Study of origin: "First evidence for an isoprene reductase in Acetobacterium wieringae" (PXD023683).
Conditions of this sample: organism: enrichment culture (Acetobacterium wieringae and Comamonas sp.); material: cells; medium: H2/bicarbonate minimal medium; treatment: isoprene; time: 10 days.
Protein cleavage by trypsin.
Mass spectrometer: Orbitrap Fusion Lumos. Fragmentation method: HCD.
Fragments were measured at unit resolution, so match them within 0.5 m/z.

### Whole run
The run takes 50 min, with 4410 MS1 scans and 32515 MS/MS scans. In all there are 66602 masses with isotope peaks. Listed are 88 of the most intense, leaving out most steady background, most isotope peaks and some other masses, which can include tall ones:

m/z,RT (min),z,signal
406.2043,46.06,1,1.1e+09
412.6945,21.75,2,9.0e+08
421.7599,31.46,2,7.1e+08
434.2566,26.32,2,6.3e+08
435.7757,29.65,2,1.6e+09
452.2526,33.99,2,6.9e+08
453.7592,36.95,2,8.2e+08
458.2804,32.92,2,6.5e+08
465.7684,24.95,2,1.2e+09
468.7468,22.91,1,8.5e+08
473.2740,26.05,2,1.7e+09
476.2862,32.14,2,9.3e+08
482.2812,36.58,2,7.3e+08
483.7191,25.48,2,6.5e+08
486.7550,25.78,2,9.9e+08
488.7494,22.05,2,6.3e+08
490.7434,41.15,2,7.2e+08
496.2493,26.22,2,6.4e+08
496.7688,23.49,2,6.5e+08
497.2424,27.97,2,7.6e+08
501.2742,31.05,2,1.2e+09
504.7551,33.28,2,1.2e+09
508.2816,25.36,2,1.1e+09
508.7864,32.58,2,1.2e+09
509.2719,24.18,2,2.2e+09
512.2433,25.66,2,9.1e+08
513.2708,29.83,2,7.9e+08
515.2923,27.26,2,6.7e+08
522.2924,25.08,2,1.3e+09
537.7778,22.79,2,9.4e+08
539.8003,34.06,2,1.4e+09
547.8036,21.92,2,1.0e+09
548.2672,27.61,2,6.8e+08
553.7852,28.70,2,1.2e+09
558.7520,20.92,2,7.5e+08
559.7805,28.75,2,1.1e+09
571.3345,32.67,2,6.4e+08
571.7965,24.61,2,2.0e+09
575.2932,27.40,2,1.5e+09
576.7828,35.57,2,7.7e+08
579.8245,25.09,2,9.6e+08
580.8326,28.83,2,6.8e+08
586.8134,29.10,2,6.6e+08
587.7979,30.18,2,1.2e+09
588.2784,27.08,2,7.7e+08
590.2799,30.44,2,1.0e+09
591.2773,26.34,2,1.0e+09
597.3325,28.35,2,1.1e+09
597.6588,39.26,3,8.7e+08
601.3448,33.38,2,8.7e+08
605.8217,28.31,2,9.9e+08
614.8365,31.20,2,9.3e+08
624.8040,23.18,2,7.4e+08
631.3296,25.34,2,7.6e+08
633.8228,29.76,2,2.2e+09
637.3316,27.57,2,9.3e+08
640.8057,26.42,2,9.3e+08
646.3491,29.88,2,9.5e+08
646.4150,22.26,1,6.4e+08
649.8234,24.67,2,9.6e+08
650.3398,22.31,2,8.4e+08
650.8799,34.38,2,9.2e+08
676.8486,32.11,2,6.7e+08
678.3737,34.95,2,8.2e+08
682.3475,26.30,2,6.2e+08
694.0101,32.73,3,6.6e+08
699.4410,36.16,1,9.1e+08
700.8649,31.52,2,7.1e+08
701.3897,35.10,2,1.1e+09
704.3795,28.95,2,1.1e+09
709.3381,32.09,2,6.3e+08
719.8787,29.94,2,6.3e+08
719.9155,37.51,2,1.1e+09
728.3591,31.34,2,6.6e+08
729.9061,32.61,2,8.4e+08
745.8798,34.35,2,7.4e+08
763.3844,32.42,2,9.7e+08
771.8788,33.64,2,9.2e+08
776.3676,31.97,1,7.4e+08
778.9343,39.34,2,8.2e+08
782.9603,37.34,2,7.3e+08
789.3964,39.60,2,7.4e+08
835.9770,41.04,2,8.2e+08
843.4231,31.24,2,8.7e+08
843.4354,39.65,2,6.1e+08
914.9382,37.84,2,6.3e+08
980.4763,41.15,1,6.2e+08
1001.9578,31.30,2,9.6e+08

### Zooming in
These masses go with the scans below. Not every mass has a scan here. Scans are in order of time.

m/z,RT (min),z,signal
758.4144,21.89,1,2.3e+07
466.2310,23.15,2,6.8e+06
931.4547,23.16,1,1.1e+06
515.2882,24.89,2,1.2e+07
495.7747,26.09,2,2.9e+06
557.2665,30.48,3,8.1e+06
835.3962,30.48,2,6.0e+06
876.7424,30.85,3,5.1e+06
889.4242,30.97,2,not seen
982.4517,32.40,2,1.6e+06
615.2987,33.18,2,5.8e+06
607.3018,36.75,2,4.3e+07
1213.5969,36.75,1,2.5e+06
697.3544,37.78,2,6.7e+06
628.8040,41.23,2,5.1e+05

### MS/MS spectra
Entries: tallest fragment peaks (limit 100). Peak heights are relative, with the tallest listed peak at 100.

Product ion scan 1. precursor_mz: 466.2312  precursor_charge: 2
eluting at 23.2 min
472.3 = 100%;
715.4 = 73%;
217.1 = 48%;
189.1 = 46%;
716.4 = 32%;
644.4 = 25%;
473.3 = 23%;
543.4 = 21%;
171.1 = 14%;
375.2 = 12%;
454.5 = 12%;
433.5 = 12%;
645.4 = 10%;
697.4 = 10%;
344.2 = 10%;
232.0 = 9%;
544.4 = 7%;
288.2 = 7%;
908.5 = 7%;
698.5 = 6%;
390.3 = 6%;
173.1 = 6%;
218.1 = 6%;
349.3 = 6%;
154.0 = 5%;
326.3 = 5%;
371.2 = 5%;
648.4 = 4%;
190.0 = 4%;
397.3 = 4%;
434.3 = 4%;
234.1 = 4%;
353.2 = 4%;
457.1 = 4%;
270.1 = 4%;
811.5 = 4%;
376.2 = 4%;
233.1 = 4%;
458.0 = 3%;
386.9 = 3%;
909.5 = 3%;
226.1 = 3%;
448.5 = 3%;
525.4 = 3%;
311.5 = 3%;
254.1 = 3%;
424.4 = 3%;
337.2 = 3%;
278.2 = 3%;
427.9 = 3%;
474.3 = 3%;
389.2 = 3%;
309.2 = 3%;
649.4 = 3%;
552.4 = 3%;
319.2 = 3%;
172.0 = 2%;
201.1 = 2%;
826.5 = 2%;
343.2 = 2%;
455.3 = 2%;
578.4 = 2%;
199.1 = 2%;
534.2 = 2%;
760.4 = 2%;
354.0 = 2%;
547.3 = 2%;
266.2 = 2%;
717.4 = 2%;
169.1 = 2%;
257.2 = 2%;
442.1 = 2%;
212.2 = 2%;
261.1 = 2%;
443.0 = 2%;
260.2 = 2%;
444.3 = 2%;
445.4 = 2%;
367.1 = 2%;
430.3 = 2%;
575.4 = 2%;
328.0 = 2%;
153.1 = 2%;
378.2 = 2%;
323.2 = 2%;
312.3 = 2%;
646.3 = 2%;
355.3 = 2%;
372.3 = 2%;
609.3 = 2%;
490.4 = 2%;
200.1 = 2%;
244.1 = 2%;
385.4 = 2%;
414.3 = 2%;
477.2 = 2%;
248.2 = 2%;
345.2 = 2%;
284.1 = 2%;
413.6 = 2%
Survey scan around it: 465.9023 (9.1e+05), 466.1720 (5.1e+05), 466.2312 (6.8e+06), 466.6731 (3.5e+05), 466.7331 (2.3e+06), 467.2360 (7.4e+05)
What each peak is: 472.3 (y4), 715.4 (y7), 217.1 (b2), 189.1 (a2), 716.4 (y7 iso1), 644.4 (y6), 473.3 (y4 iso1), 543.4 (y5), 375.2 (y3), 645.4 (y6 iso1), 697.4 (y7-18), 544.4 (y5 iso1), 288.2 (b3), 371.2 (b4-18), 270.1 (b3-18), 376.2 (y3 iso1), 278.2 (y2), 389.2 (b4), 826.5 (y8-18), 199.1 (b2-18), 442.1 (b5-18)
Call: SEATAPPMK, near certain, 99%

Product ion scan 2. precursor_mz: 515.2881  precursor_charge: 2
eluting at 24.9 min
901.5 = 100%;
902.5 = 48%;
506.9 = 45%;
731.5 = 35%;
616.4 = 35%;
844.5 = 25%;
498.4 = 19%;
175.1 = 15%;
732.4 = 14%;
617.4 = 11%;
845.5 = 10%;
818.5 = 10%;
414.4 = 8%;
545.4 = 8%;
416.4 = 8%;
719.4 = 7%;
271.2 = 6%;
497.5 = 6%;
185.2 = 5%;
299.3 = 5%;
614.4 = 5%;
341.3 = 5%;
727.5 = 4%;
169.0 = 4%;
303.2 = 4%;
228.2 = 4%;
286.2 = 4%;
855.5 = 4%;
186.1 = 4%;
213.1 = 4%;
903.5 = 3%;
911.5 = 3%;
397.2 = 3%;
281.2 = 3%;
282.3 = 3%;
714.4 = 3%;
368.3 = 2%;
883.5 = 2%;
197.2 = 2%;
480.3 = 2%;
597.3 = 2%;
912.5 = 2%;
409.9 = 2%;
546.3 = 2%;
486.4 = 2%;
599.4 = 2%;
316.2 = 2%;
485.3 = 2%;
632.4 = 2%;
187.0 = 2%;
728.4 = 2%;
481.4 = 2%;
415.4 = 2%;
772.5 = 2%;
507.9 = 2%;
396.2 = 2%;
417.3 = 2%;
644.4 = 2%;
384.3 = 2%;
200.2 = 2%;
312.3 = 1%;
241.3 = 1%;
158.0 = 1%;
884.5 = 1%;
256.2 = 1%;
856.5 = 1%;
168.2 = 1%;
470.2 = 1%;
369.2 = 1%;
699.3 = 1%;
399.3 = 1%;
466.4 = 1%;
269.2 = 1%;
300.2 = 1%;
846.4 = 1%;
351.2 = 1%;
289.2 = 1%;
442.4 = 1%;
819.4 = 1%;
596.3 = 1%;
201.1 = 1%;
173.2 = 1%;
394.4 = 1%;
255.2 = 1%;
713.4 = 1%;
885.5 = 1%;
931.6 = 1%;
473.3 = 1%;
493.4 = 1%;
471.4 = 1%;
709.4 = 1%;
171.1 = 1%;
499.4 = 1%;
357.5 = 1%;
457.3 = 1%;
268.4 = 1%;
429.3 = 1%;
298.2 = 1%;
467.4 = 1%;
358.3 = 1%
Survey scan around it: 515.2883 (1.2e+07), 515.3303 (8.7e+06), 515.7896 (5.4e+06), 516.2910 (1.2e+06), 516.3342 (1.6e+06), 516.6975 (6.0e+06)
What each peak is: 901.5 (y8), 902.5 (y8 iso1), 731.5 (y6), 616.4 (y5), 844.5 (y7), 175.1 (y1), 732.4 (y6 iso1), 617.4 (y5 iso1), 845.5 (y7 iso1), 414.4 (b4), 545.4 (y4), 416.4 (y3), 271.2 (a3), 299.3 (b3), 614.4 (b6), 727.5 (b7), 303.2 (y2), 286.2 (y2-17), 855.5 (b8), 397.2 (b4-17), 281.2 (b3-18), 714.4 (y6-17), 883.5 (y8-18), 597.3 (b6-17), 546.3 (y4 iso1), 728.4 (b7 iso1), 415.4 (b4 iso1), 417.3 (y3 iso1), 856.5 (b8 iso1)
Call: KGLDAEIQR, near certain, 99%

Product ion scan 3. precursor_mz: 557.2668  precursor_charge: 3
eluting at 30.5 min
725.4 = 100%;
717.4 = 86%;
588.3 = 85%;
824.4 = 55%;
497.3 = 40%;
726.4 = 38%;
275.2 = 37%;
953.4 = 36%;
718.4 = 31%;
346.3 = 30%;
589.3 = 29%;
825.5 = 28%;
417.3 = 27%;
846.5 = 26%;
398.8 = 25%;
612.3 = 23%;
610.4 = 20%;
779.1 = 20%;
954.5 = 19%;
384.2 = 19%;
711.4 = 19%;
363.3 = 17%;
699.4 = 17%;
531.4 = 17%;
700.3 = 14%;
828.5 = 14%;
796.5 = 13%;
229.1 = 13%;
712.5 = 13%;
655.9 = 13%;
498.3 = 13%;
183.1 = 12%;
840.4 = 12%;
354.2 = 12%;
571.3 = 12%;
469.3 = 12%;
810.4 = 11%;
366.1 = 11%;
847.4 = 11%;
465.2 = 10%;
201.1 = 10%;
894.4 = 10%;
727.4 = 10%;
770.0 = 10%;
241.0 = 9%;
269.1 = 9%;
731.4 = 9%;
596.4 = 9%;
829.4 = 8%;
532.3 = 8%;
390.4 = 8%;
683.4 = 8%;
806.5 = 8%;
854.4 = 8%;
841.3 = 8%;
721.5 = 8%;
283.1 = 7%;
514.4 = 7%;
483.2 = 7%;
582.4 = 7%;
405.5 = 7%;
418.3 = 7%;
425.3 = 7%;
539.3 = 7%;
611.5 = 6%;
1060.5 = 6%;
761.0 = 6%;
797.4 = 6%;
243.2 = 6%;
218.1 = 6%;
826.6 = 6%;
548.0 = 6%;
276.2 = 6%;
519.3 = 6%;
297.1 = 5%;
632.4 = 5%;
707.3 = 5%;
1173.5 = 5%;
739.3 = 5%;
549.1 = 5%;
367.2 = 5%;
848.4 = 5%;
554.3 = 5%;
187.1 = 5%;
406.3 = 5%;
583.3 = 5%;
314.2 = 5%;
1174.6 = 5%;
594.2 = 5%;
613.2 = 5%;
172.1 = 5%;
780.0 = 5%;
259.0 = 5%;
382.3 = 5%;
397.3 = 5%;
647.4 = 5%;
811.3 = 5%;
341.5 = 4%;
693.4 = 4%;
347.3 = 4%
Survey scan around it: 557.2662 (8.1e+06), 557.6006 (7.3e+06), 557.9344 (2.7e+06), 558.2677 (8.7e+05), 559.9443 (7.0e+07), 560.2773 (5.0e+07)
What each peak is: 725.4 (b6), 717.4 (y8), 588.3 (y7), 824.4 (b7), 497.3 (b4), 726.4 (b6 iso1), 275.2 (y3), 953.4 (b8), 718.4 (y8 iso1), 346.3 (y4), 589.3 (y7 iso1), 825.5 (b7 iso1), 417.3 (y5), 846.5 (y9), 610.4 (b5), 779.1 (y15^2), 954.5 (b8 iso1), 363.3 (b6^2), 699.4 (y8-18), 531.4 (y6), 828.5 (y9-18), 796.5 (a7), 229.1 (b2), 655.9 (y13^2), 498.3 (b4 iso1), 571.3 (y7-17), 469.3 (a4), 847.4 (y9 iso1), 770.0 (y15-18^2), 829.4 (y9-18 iso1), 806.5 (b7-18), 721.5 (y14^2), 582.4 (a5), 418.3 (y5 iso1), 611.5 (b5 iso1), 1060.5 (y11), 218.1 (y2), 707.3 (b6-18)
Call: LDMHLDVEEGNAAGAK, near certain, 99%

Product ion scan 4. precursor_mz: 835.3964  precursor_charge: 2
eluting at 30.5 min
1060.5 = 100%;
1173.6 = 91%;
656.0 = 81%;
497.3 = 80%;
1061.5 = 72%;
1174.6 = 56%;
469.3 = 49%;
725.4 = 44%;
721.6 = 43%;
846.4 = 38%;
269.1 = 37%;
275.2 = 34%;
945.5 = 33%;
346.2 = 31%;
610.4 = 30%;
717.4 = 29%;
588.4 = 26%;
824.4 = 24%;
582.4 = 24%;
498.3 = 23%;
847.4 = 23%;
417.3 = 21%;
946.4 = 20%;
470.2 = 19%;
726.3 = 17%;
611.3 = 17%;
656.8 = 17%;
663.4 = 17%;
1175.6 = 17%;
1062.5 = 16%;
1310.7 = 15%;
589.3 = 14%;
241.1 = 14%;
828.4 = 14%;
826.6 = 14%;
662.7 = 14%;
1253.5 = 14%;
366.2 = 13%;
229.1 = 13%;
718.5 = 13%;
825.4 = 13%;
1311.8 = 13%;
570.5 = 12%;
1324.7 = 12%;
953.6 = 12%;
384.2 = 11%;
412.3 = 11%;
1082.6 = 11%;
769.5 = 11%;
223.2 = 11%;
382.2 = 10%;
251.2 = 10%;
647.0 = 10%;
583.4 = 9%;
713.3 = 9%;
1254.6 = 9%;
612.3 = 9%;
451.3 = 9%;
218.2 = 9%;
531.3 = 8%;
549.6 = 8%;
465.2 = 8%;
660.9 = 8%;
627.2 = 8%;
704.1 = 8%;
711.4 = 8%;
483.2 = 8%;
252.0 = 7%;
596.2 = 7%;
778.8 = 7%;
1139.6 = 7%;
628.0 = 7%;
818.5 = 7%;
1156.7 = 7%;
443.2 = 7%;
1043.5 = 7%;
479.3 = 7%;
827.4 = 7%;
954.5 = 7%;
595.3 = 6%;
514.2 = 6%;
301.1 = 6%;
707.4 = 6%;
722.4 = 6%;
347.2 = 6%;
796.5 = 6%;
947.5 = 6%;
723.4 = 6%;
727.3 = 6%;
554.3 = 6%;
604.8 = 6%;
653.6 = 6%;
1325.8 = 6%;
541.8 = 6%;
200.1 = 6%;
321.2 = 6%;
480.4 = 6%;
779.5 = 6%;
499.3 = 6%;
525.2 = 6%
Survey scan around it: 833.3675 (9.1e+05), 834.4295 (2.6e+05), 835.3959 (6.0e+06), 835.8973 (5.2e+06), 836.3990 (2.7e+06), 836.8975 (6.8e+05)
Same neutral mass as scan 3, at another charge and at about the same time. The peaks in common include that scan's y5, y6, y7, y8, y9, y11, y13^2 and y14^2.
What each peak is: 1060.5 (y11), 1173.6 (y12), 656.0 (y13^2), 497.3 (b4), 1061.5 (y11 iso1), 1174.6 (y12 iso1), 469.3 (a4), 725.4 (b6), 721.6 (y14^2), 846.4 (y9), 275.2 (y3), 945.5 (y10), 346.2 (y4), 610.4 (b5), 717.4 (y8), 588.4 (y7), 824.4 (b7), 582.4 (a5), 498.3 (b4 iso1), 847.4 (y9 iso1), 417.3 (y5), 946.4 (y10 iso1), 726.3 (b6 iso1), 1310.7 (y13), 828.4 (y9-18), 826.6 (precursor-18^2), 1253.5 (b11), 229.1 (b2), 718.5 (y8 iso1), 825.4 (b7 iso1), 1311.8 (y13 iso1), 1324.7 (b12), 953.6 (b8), 1082.6 (b9), 1254.6 (b11 iso1), 218.2 (y2), 531.3 (y6), 1139.6 (b10), 1156.7 (y12-17), 1043.5 (y11-17), 479.3 (b4-18), 954.5 (b8 iso1), 514.2 (y6-17), 707.4 (b6-18), 796.5 (a7), 1325.8 (b12 iso1), 541.8 (b9^2), 200.1 (y2-18)
Call: LDMHLDVEEGNAAGAK, near certain, 99%

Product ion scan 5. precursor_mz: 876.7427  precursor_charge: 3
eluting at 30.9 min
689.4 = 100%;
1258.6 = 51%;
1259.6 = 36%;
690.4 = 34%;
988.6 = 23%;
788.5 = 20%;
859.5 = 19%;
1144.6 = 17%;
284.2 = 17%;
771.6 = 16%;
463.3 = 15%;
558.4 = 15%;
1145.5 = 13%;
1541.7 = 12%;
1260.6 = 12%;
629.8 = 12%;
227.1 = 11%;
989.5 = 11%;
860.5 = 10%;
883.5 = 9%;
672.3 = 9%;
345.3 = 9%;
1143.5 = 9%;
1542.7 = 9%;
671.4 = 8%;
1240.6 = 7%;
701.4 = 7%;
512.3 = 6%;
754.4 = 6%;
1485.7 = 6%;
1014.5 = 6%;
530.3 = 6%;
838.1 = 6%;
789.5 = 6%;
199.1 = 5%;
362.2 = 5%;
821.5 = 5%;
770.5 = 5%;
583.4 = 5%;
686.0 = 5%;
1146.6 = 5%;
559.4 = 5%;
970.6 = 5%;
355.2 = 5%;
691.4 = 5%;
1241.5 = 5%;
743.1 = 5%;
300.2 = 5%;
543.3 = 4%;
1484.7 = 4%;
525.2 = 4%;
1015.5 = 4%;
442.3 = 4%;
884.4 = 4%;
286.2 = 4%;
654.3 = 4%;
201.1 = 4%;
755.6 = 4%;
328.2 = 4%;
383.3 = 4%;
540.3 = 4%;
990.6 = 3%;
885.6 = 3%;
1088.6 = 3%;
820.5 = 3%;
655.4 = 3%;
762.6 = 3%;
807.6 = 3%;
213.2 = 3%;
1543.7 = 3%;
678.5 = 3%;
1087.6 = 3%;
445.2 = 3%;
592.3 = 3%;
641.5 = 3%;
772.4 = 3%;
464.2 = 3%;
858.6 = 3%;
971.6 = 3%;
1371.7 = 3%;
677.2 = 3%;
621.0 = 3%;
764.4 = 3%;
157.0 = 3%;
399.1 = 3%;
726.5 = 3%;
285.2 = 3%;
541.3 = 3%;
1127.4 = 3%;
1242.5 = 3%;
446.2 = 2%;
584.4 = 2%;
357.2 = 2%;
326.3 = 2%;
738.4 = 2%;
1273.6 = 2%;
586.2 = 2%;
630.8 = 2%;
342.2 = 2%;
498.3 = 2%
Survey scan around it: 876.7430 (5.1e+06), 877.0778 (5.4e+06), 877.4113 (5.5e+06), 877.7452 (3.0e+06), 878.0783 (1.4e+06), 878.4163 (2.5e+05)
What each peak is: 689.4 (y6), 1258.6 (b11), 1259.6 (b11 iso1), 690.4 (y6 iso1), 988.6 (y9), 788.5 (y7), 859.5 (y8), 1144.6 (y11), 771.6 (b14^2), 463.3 (y4), 558.4 (b5), 1145.5 (y11 iso1), 1541.7 (b14), 629.8 (b11^2), 989.5 (y9 iso1), 860.5 (y8 iso1), 883.5 (b8), 672.3 (y6-17), 345.3 (y6^2 or y3-17), 1143.5 (b10), 1542.7 (b14 iso1), 671.4 (y6-18), 1240.6 (b11-18), 754.4 (b7), 1014.5 (b9), 789.5 (y7 iso1), 362.2 (y3), 770.5 (y7-18), 686.0 (y13^2), 559.4 (b5 iso1), 1241.5 (b11-18 iso1), 743.1 (b13^2), 1484.7 (b13), 1015.5 (b9 iso1), 442.3 (b8^2), 884.4 (b8 iso1), 755.6 (b7 iso1), 328.2 (b6^2), 540.3 (b5-18), 678.5 (b12^2), 1087.6 (y10), 445.2 (y4-18), 592.3 (y5), 464.2 (y4 iso1), 1273.6 (y12)
Call: LGYSHPVEMEDPEGVEAVPETNTK, near certain, 99%

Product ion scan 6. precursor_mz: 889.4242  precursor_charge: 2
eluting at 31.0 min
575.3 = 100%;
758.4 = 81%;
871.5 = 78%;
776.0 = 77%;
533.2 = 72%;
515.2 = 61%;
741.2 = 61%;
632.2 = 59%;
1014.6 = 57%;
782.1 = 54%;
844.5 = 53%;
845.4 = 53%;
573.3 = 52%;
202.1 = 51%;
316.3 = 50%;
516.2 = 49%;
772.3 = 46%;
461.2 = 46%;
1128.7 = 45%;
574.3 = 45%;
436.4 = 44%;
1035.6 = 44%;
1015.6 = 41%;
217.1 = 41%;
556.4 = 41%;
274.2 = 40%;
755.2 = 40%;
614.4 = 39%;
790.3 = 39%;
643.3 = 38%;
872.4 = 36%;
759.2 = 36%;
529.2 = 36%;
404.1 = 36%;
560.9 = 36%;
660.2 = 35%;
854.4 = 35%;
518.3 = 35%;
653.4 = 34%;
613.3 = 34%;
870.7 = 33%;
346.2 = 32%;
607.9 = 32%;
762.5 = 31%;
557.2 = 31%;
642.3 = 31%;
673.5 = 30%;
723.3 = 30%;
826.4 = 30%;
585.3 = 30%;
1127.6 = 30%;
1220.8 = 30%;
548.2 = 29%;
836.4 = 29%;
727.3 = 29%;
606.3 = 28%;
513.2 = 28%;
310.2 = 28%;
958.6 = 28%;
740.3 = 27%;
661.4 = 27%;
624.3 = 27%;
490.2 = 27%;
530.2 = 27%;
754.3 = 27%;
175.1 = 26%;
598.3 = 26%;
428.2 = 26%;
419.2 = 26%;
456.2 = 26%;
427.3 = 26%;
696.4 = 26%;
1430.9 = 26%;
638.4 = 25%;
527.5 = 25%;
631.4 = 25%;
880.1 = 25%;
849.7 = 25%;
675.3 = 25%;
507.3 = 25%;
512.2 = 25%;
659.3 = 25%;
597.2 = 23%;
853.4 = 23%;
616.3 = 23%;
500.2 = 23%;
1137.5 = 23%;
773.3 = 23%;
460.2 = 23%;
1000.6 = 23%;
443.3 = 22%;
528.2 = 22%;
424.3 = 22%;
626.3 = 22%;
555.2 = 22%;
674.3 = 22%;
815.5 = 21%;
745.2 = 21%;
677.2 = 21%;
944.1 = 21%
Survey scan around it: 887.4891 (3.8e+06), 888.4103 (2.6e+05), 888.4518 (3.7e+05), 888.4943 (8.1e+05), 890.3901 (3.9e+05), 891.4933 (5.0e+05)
What each peak is: no ion series assigned
Call: unassigned

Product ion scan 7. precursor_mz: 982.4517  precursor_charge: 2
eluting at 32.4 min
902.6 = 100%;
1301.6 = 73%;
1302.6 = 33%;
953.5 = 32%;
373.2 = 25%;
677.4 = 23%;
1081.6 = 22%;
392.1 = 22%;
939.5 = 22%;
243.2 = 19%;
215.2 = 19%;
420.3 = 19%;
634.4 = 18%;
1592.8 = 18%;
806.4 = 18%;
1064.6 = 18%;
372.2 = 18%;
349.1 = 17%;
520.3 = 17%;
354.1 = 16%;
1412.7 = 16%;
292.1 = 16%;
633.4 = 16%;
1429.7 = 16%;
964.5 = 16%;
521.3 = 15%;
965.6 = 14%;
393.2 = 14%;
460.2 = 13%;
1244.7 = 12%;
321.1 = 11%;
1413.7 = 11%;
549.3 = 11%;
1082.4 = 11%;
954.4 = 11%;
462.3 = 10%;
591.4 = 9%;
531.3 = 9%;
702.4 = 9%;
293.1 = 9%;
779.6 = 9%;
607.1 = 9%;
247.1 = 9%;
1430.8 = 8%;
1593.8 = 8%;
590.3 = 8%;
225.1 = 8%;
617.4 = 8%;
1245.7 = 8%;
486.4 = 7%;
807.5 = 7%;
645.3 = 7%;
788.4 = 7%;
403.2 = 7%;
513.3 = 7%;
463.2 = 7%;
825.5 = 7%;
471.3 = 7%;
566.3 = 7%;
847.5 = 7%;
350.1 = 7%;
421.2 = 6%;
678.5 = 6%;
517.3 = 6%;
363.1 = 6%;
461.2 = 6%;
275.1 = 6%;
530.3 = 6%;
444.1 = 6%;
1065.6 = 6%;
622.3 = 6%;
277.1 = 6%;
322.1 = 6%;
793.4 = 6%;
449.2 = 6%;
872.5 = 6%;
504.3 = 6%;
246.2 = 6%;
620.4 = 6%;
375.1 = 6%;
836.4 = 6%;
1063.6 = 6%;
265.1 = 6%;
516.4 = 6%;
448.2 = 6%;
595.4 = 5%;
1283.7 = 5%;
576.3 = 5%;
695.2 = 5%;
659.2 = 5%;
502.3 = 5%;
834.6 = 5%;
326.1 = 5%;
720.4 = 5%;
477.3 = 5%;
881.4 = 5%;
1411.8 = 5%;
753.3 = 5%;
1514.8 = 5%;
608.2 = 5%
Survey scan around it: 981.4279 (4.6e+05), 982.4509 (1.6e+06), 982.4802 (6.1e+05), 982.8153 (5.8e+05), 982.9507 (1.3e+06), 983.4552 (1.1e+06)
What each peak is: 1301.6 (y12), 1302.6 (y12 iso1), 953.5 (y9), 677.4 (y7), 1081.6 (y10), 243.2 (b2), 215.2 (a2), 420.3 (y4), 1592.8 (y14), 806.4 (y8), 372.2 (b3), 354.1 (b3-18), 1412.7 (y13-17), 1429.7 (y13), 1244.7 (y11), 1413.7 (y13-17 iso1), 549.3 (y5), 1082.4 (y10 iso1), 954.4 (y9 iso1), 531.3 (y5-18), 702.4 (b6-18), 1430.8 (y13 iso1), 1593.8 (y14 iso1), 225.1 (b2-18), 1245.7 (y11 iso1), 807.5 (y8 iso1), 645.3 (b5-18), 788.4 (y8-18), 403.2 (y4-17), 421.2 (y4 iso1), 678.5 (y7 iso1), 517.3 (b4-18), 246.2 (y2), 620.4 (y6), 1063.6 (y10-18), 720.4 (b6), 477.3 (y9^2), 1411.8 (y13-18)
Call: ELEYQGYQFEGAESSVK, near certain, 99%

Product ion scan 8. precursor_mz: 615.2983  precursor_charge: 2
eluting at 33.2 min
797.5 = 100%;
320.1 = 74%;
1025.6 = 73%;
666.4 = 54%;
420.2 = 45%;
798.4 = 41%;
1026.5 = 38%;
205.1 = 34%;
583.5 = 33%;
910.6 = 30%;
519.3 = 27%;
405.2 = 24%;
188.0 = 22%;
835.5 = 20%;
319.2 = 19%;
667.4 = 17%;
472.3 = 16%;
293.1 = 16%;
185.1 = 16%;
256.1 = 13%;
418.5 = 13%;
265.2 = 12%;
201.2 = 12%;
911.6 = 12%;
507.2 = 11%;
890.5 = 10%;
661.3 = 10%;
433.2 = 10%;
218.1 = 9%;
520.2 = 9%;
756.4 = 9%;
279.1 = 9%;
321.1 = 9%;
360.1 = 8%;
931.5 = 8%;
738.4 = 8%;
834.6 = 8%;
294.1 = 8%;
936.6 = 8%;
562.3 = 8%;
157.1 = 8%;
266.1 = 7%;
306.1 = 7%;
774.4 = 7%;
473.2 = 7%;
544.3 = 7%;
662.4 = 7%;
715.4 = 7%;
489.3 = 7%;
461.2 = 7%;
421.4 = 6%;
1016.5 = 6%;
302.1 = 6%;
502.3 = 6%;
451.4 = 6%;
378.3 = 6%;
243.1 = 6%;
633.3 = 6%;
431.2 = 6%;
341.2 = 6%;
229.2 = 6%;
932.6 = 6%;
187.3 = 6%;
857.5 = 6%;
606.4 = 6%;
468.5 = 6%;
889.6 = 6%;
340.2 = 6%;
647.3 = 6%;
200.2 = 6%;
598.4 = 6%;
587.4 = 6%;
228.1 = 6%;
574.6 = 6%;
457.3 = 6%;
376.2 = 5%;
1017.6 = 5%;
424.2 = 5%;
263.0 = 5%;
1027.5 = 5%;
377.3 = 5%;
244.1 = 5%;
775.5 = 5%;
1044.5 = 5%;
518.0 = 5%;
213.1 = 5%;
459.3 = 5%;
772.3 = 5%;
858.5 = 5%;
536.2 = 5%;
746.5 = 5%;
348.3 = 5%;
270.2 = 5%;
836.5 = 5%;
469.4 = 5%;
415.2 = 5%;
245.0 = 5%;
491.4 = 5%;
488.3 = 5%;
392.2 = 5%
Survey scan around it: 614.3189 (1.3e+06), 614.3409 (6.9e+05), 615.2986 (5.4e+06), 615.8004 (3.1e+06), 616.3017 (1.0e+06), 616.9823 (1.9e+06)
What each peak is: 797.5 (y7), 320.1 (b3), 1025.6 (y9), 666.4 (y6), 420.2 (y4), 798.4 (y7 iso1), 1026.5 (y9 iso1), 205.1 (b2), 910.6 (y8), 519.3 (y5), 405.2 (a4), 319.2 (y3), 667.4 (y6 iso1), 201.2 (y2-17), 911.6 (y8 iso1), 433.2 (b4), 218.1 (y2), 520.2 (y5 iso1), 421.4 (y4 iso1), 502.3 (y5-17), 200.2 (y2-18), 536.2 (a5), 415.2 (b4-18)
Call: GM(ox)DIMFVTTAK, near certain, 99%

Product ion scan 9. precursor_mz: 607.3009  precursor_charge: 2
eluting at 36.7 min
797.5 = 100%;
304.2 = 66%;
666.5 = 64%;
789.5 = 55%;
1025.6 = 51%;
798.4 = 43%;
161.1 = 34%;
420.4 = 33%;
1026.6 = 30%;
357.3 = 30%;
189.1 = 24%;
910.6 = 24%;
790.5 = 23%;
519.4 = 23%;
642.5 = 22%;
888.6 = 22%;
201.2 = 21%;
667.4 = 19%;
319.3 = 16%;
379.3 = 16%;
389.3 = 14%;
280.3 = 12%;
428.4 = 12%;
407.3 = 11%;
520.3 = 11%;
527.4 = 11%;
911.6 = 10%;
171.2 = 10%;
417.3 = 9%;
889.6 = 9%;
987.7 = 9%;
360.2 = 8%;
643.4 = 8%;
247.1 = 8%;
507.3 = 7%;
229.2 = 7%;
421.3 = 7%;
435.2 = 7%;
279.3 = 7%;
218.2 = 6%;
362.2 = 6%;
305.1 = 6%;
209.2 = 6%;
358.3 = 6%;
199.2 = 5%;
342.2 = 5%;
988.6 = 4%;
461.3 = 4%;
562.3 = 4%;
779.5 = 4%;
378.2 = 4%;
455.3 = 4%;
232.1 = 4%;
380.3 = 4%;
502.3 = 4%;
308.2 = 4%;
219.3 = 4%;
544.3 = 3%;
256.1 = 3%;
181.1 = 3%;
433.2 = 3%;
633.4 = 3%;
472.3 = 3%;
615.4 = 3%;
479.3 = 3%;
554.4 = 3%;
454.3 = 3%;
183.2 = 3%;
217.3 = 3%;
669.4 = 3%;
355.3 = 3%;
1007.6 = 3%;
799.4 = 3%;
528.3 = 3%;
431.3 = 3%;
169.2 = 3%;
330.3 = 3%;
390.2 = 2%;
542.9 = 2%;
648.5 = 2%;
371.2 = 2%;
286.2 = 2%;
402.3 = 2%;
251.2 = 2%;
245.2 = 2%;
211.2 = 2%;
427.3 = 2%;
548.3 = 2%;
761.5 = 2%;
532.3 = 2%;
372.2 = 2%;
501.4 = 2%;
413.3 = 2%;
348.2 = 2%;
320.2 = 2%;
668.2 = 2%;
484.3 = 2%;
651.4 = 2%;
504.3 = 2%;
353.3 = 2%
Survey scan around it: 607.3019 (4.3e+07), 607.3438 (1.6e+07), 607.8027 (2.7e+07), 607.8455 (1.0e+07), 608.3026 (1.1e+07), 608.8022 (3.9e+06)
Compared with scan 8, the neutral mass is about 15.99 Da lighter. The peaks in common include that scan's y2, y3, y4, y5, y6, y7, y8 and y9. Moved by the same mass: that scan's b2 to 189.1, b3 to 304.2, b4 to 417.3.
What each peak is: 797.5 (y7), 304.2 (b3), 666.5 (y6), 1025.6 (y9), 798.4 (y7 iso1), 161.1 (a2), 420.4 (y4), 1026.6 (y9 iso1), 189.1 (b2), 910.6 (y8), 519.4 (y5), 201.2 (y2-17), 667.4 (y6 iso1), 319.3 (y3), 389.3 (a4), 520.3 (y5 iso1), 911.6 (y8 iso1), 171.2 (b2-18), 417.3 (b4), 421.3 (y4 iso1), 218.2 (y2), 779.5 (y7-18), 502.3 (y5-17), 1007.6 (y9-18), 648.5 (y6-18), 286.2 (b3-18), 402.3 (y4-18), 548.3 (b5), 501.4 (y5-18)
Call: GMDIMFVTTAK, near certain, 99%

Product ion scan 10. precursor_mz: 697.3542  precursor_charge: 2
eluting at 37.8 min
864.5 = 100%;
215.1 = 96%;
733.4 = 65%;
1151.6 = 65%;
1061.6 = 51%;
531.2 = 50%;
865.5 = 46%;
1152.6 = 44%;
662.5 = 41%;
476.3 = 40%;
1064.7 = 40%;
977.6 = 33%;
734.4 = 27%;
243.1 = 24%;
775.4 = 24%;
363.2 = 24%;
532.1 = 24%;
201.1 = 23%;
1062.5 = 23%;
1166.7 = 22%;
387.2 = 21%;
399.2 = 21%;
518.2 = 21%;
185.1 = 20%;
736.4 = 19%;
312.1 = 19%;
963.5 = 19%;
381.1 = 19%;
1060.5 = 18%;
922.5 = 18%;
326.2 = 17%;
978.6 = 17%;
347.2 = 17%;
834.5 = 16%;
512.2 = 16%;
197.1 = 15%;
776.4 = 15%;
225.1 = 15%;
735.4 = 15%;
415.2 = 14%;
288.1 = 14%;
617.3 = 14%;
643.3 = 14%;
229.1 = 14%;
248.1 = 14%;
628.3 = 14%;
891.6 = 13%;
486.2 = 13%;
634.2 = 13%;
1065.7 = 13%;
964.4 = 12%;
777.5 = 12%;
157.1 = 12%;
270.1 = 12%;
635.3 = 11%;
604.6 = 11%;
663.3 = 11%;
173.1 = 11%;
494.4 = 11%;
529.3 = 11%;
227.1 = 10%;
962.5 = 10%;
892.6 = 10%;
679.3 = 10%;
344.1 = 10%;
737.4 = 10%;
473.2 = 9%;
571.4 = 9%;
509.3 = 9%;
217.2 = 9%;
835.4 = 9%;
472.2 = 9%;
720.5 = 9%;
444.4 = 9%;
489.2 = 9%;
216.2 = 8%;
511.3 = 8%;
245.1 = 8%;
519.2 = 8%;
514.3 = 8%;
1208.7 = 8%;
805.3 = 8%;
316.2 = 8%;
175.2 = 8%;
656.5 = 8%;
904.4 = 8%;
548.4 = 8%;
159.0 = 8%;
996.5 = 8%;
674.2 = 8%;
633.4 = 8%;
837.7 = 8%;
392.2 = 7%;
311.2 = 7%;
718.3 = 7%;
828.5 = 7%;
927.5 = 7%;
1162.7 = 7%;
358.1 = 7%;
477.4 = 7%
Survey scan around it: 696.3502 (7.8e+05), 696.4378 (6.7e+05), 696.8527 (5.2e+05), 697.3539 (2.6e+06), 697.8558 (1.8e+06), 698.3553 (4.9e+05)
What each peak is: 864.5 (y7), 215.1 (a2), 733.4 (y6), 1151.6 (y10), 865.5 (y7 iso1), 1152.6 (y10 iso1), 662.5 (y5), 476.3 (y4), 1064.7 (y9), 977.6 (y8), 734.4 (y6 iso1), 243.1 (b2), 399.2 (b4-18), 312.1 (b3-18), 978.6 (y8 iso1), 347.2 (y3), 225.1 (b2-18), 643.3 (b6-18), 248.1 (y2), 1065.7 (y9 iso1), 663.3 (y5 iso1), 159.0 (immonium W), 477.4 (y4 iso1)
Call: ELSSLMAWEVTK, near certain, 99%

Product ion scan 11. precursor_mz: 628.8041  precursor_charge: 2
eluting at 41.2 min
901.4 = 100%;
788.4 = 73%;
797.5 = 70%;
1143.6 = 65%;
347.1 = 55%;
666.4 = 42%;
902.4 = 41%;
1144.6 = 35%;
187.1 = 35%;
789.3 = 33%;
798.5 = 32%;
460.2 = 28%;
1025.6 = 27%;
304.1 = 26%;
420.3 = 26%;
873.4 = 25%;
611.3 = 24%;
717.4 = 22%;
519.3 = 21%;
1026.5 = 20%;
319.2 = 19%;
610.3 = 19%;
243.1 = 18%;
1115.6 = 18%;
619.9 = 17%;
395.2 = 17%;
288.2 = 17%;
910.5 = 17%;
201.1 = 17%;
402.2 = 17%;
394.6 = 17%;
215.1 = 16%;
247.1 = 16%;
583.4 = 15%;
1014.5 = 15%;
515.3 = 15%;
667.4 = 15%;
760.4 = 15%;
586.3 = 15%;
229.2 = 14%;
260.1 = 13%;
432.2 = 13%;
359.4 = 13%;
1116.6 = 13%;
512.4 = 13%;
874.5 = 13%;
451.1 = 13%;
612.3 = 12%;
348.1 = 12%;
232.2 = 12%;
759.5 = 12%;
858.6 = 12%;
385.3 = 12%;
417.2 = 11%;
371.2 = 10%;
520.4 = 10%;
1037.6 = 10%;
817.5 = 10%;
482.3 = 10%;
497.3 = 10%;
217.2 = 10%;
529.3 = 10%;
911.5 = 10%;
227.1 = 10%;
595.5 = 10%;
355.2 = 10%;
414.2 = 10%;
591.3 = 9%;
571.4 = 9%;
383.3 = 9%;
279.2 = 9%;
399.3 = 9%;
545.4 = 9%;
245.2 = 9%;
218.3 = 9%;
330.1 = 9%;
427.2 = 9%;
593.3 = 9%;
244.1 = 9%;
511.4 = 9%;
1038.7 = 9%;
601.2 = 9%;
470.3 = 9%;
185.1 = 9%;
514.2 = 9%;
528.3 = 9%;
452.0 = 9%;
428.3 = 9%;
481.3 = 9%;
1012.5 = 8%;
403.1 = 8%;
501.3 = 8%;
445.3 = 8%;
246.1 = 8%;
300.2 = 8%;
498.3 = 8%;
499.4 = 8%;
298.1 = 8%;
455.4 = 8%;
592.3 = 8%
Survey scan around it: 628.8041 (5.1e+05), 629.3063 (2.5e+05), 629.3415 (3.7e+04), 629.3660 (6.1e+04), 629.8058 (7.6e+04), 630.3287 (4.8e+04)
Compared with scan 9, this peptide measures about 43.01 Da heavier. Shared peaks include scan 9's y3, y4, y5, y6, y7, y8 and y9. Shifted by that mass: scan 9's b2 to 232.2, b3 to 347.1, b4 to 460.2, b5 to 591.3.
What each peak is: 797.5 (y7), 347.1 (b3), 666.4 (y6), 798.5 (y7 iso1), 460.2 (b4), 1025.6 (y9), 420.3 (y4), 519.3 (y5), 1026.5 (y9 iso1), 319.2 (y3), 619.9 (precursor-18^2), 910.5 (y8), 667.4 (y6 iso1), 432.2 (a4), 232.2 (b2), 911.5 (y8 iso1), 591.3 (b5), 399.3 (y7^2)
Call: (carb)-GMDIMFVTTAK, likely, 80%

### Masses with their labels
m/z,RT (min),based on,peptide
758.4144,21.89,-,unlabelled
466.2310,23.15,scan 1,SEATAPPMK
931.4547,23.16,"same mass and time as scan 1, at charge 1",SEATAPPMK
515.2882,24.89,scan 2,KGLDAEIQR
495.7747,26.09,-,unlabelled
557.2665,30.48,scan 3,LDMHLDVEEGNAAGAK
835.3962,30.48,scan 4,LDMHLDVEEGNAAGAK
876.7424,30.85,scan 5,LGYSHPVEMEDPEGVEAVPETNTK
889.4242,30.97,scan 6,unlabelled
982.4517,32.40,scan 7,ELEYQGYQFEGAESSVK
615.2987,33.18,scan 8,GM(ox)DIMFVTTAK
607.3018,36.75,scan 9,GMDIMFVTTAK
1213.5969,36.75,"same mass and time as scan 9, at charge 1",GMDIMFVTTAK
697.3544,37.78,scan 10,ELSSLMAWEVTK
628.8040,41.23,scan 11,(carb)-GMDIMFVTTAK (uncertain)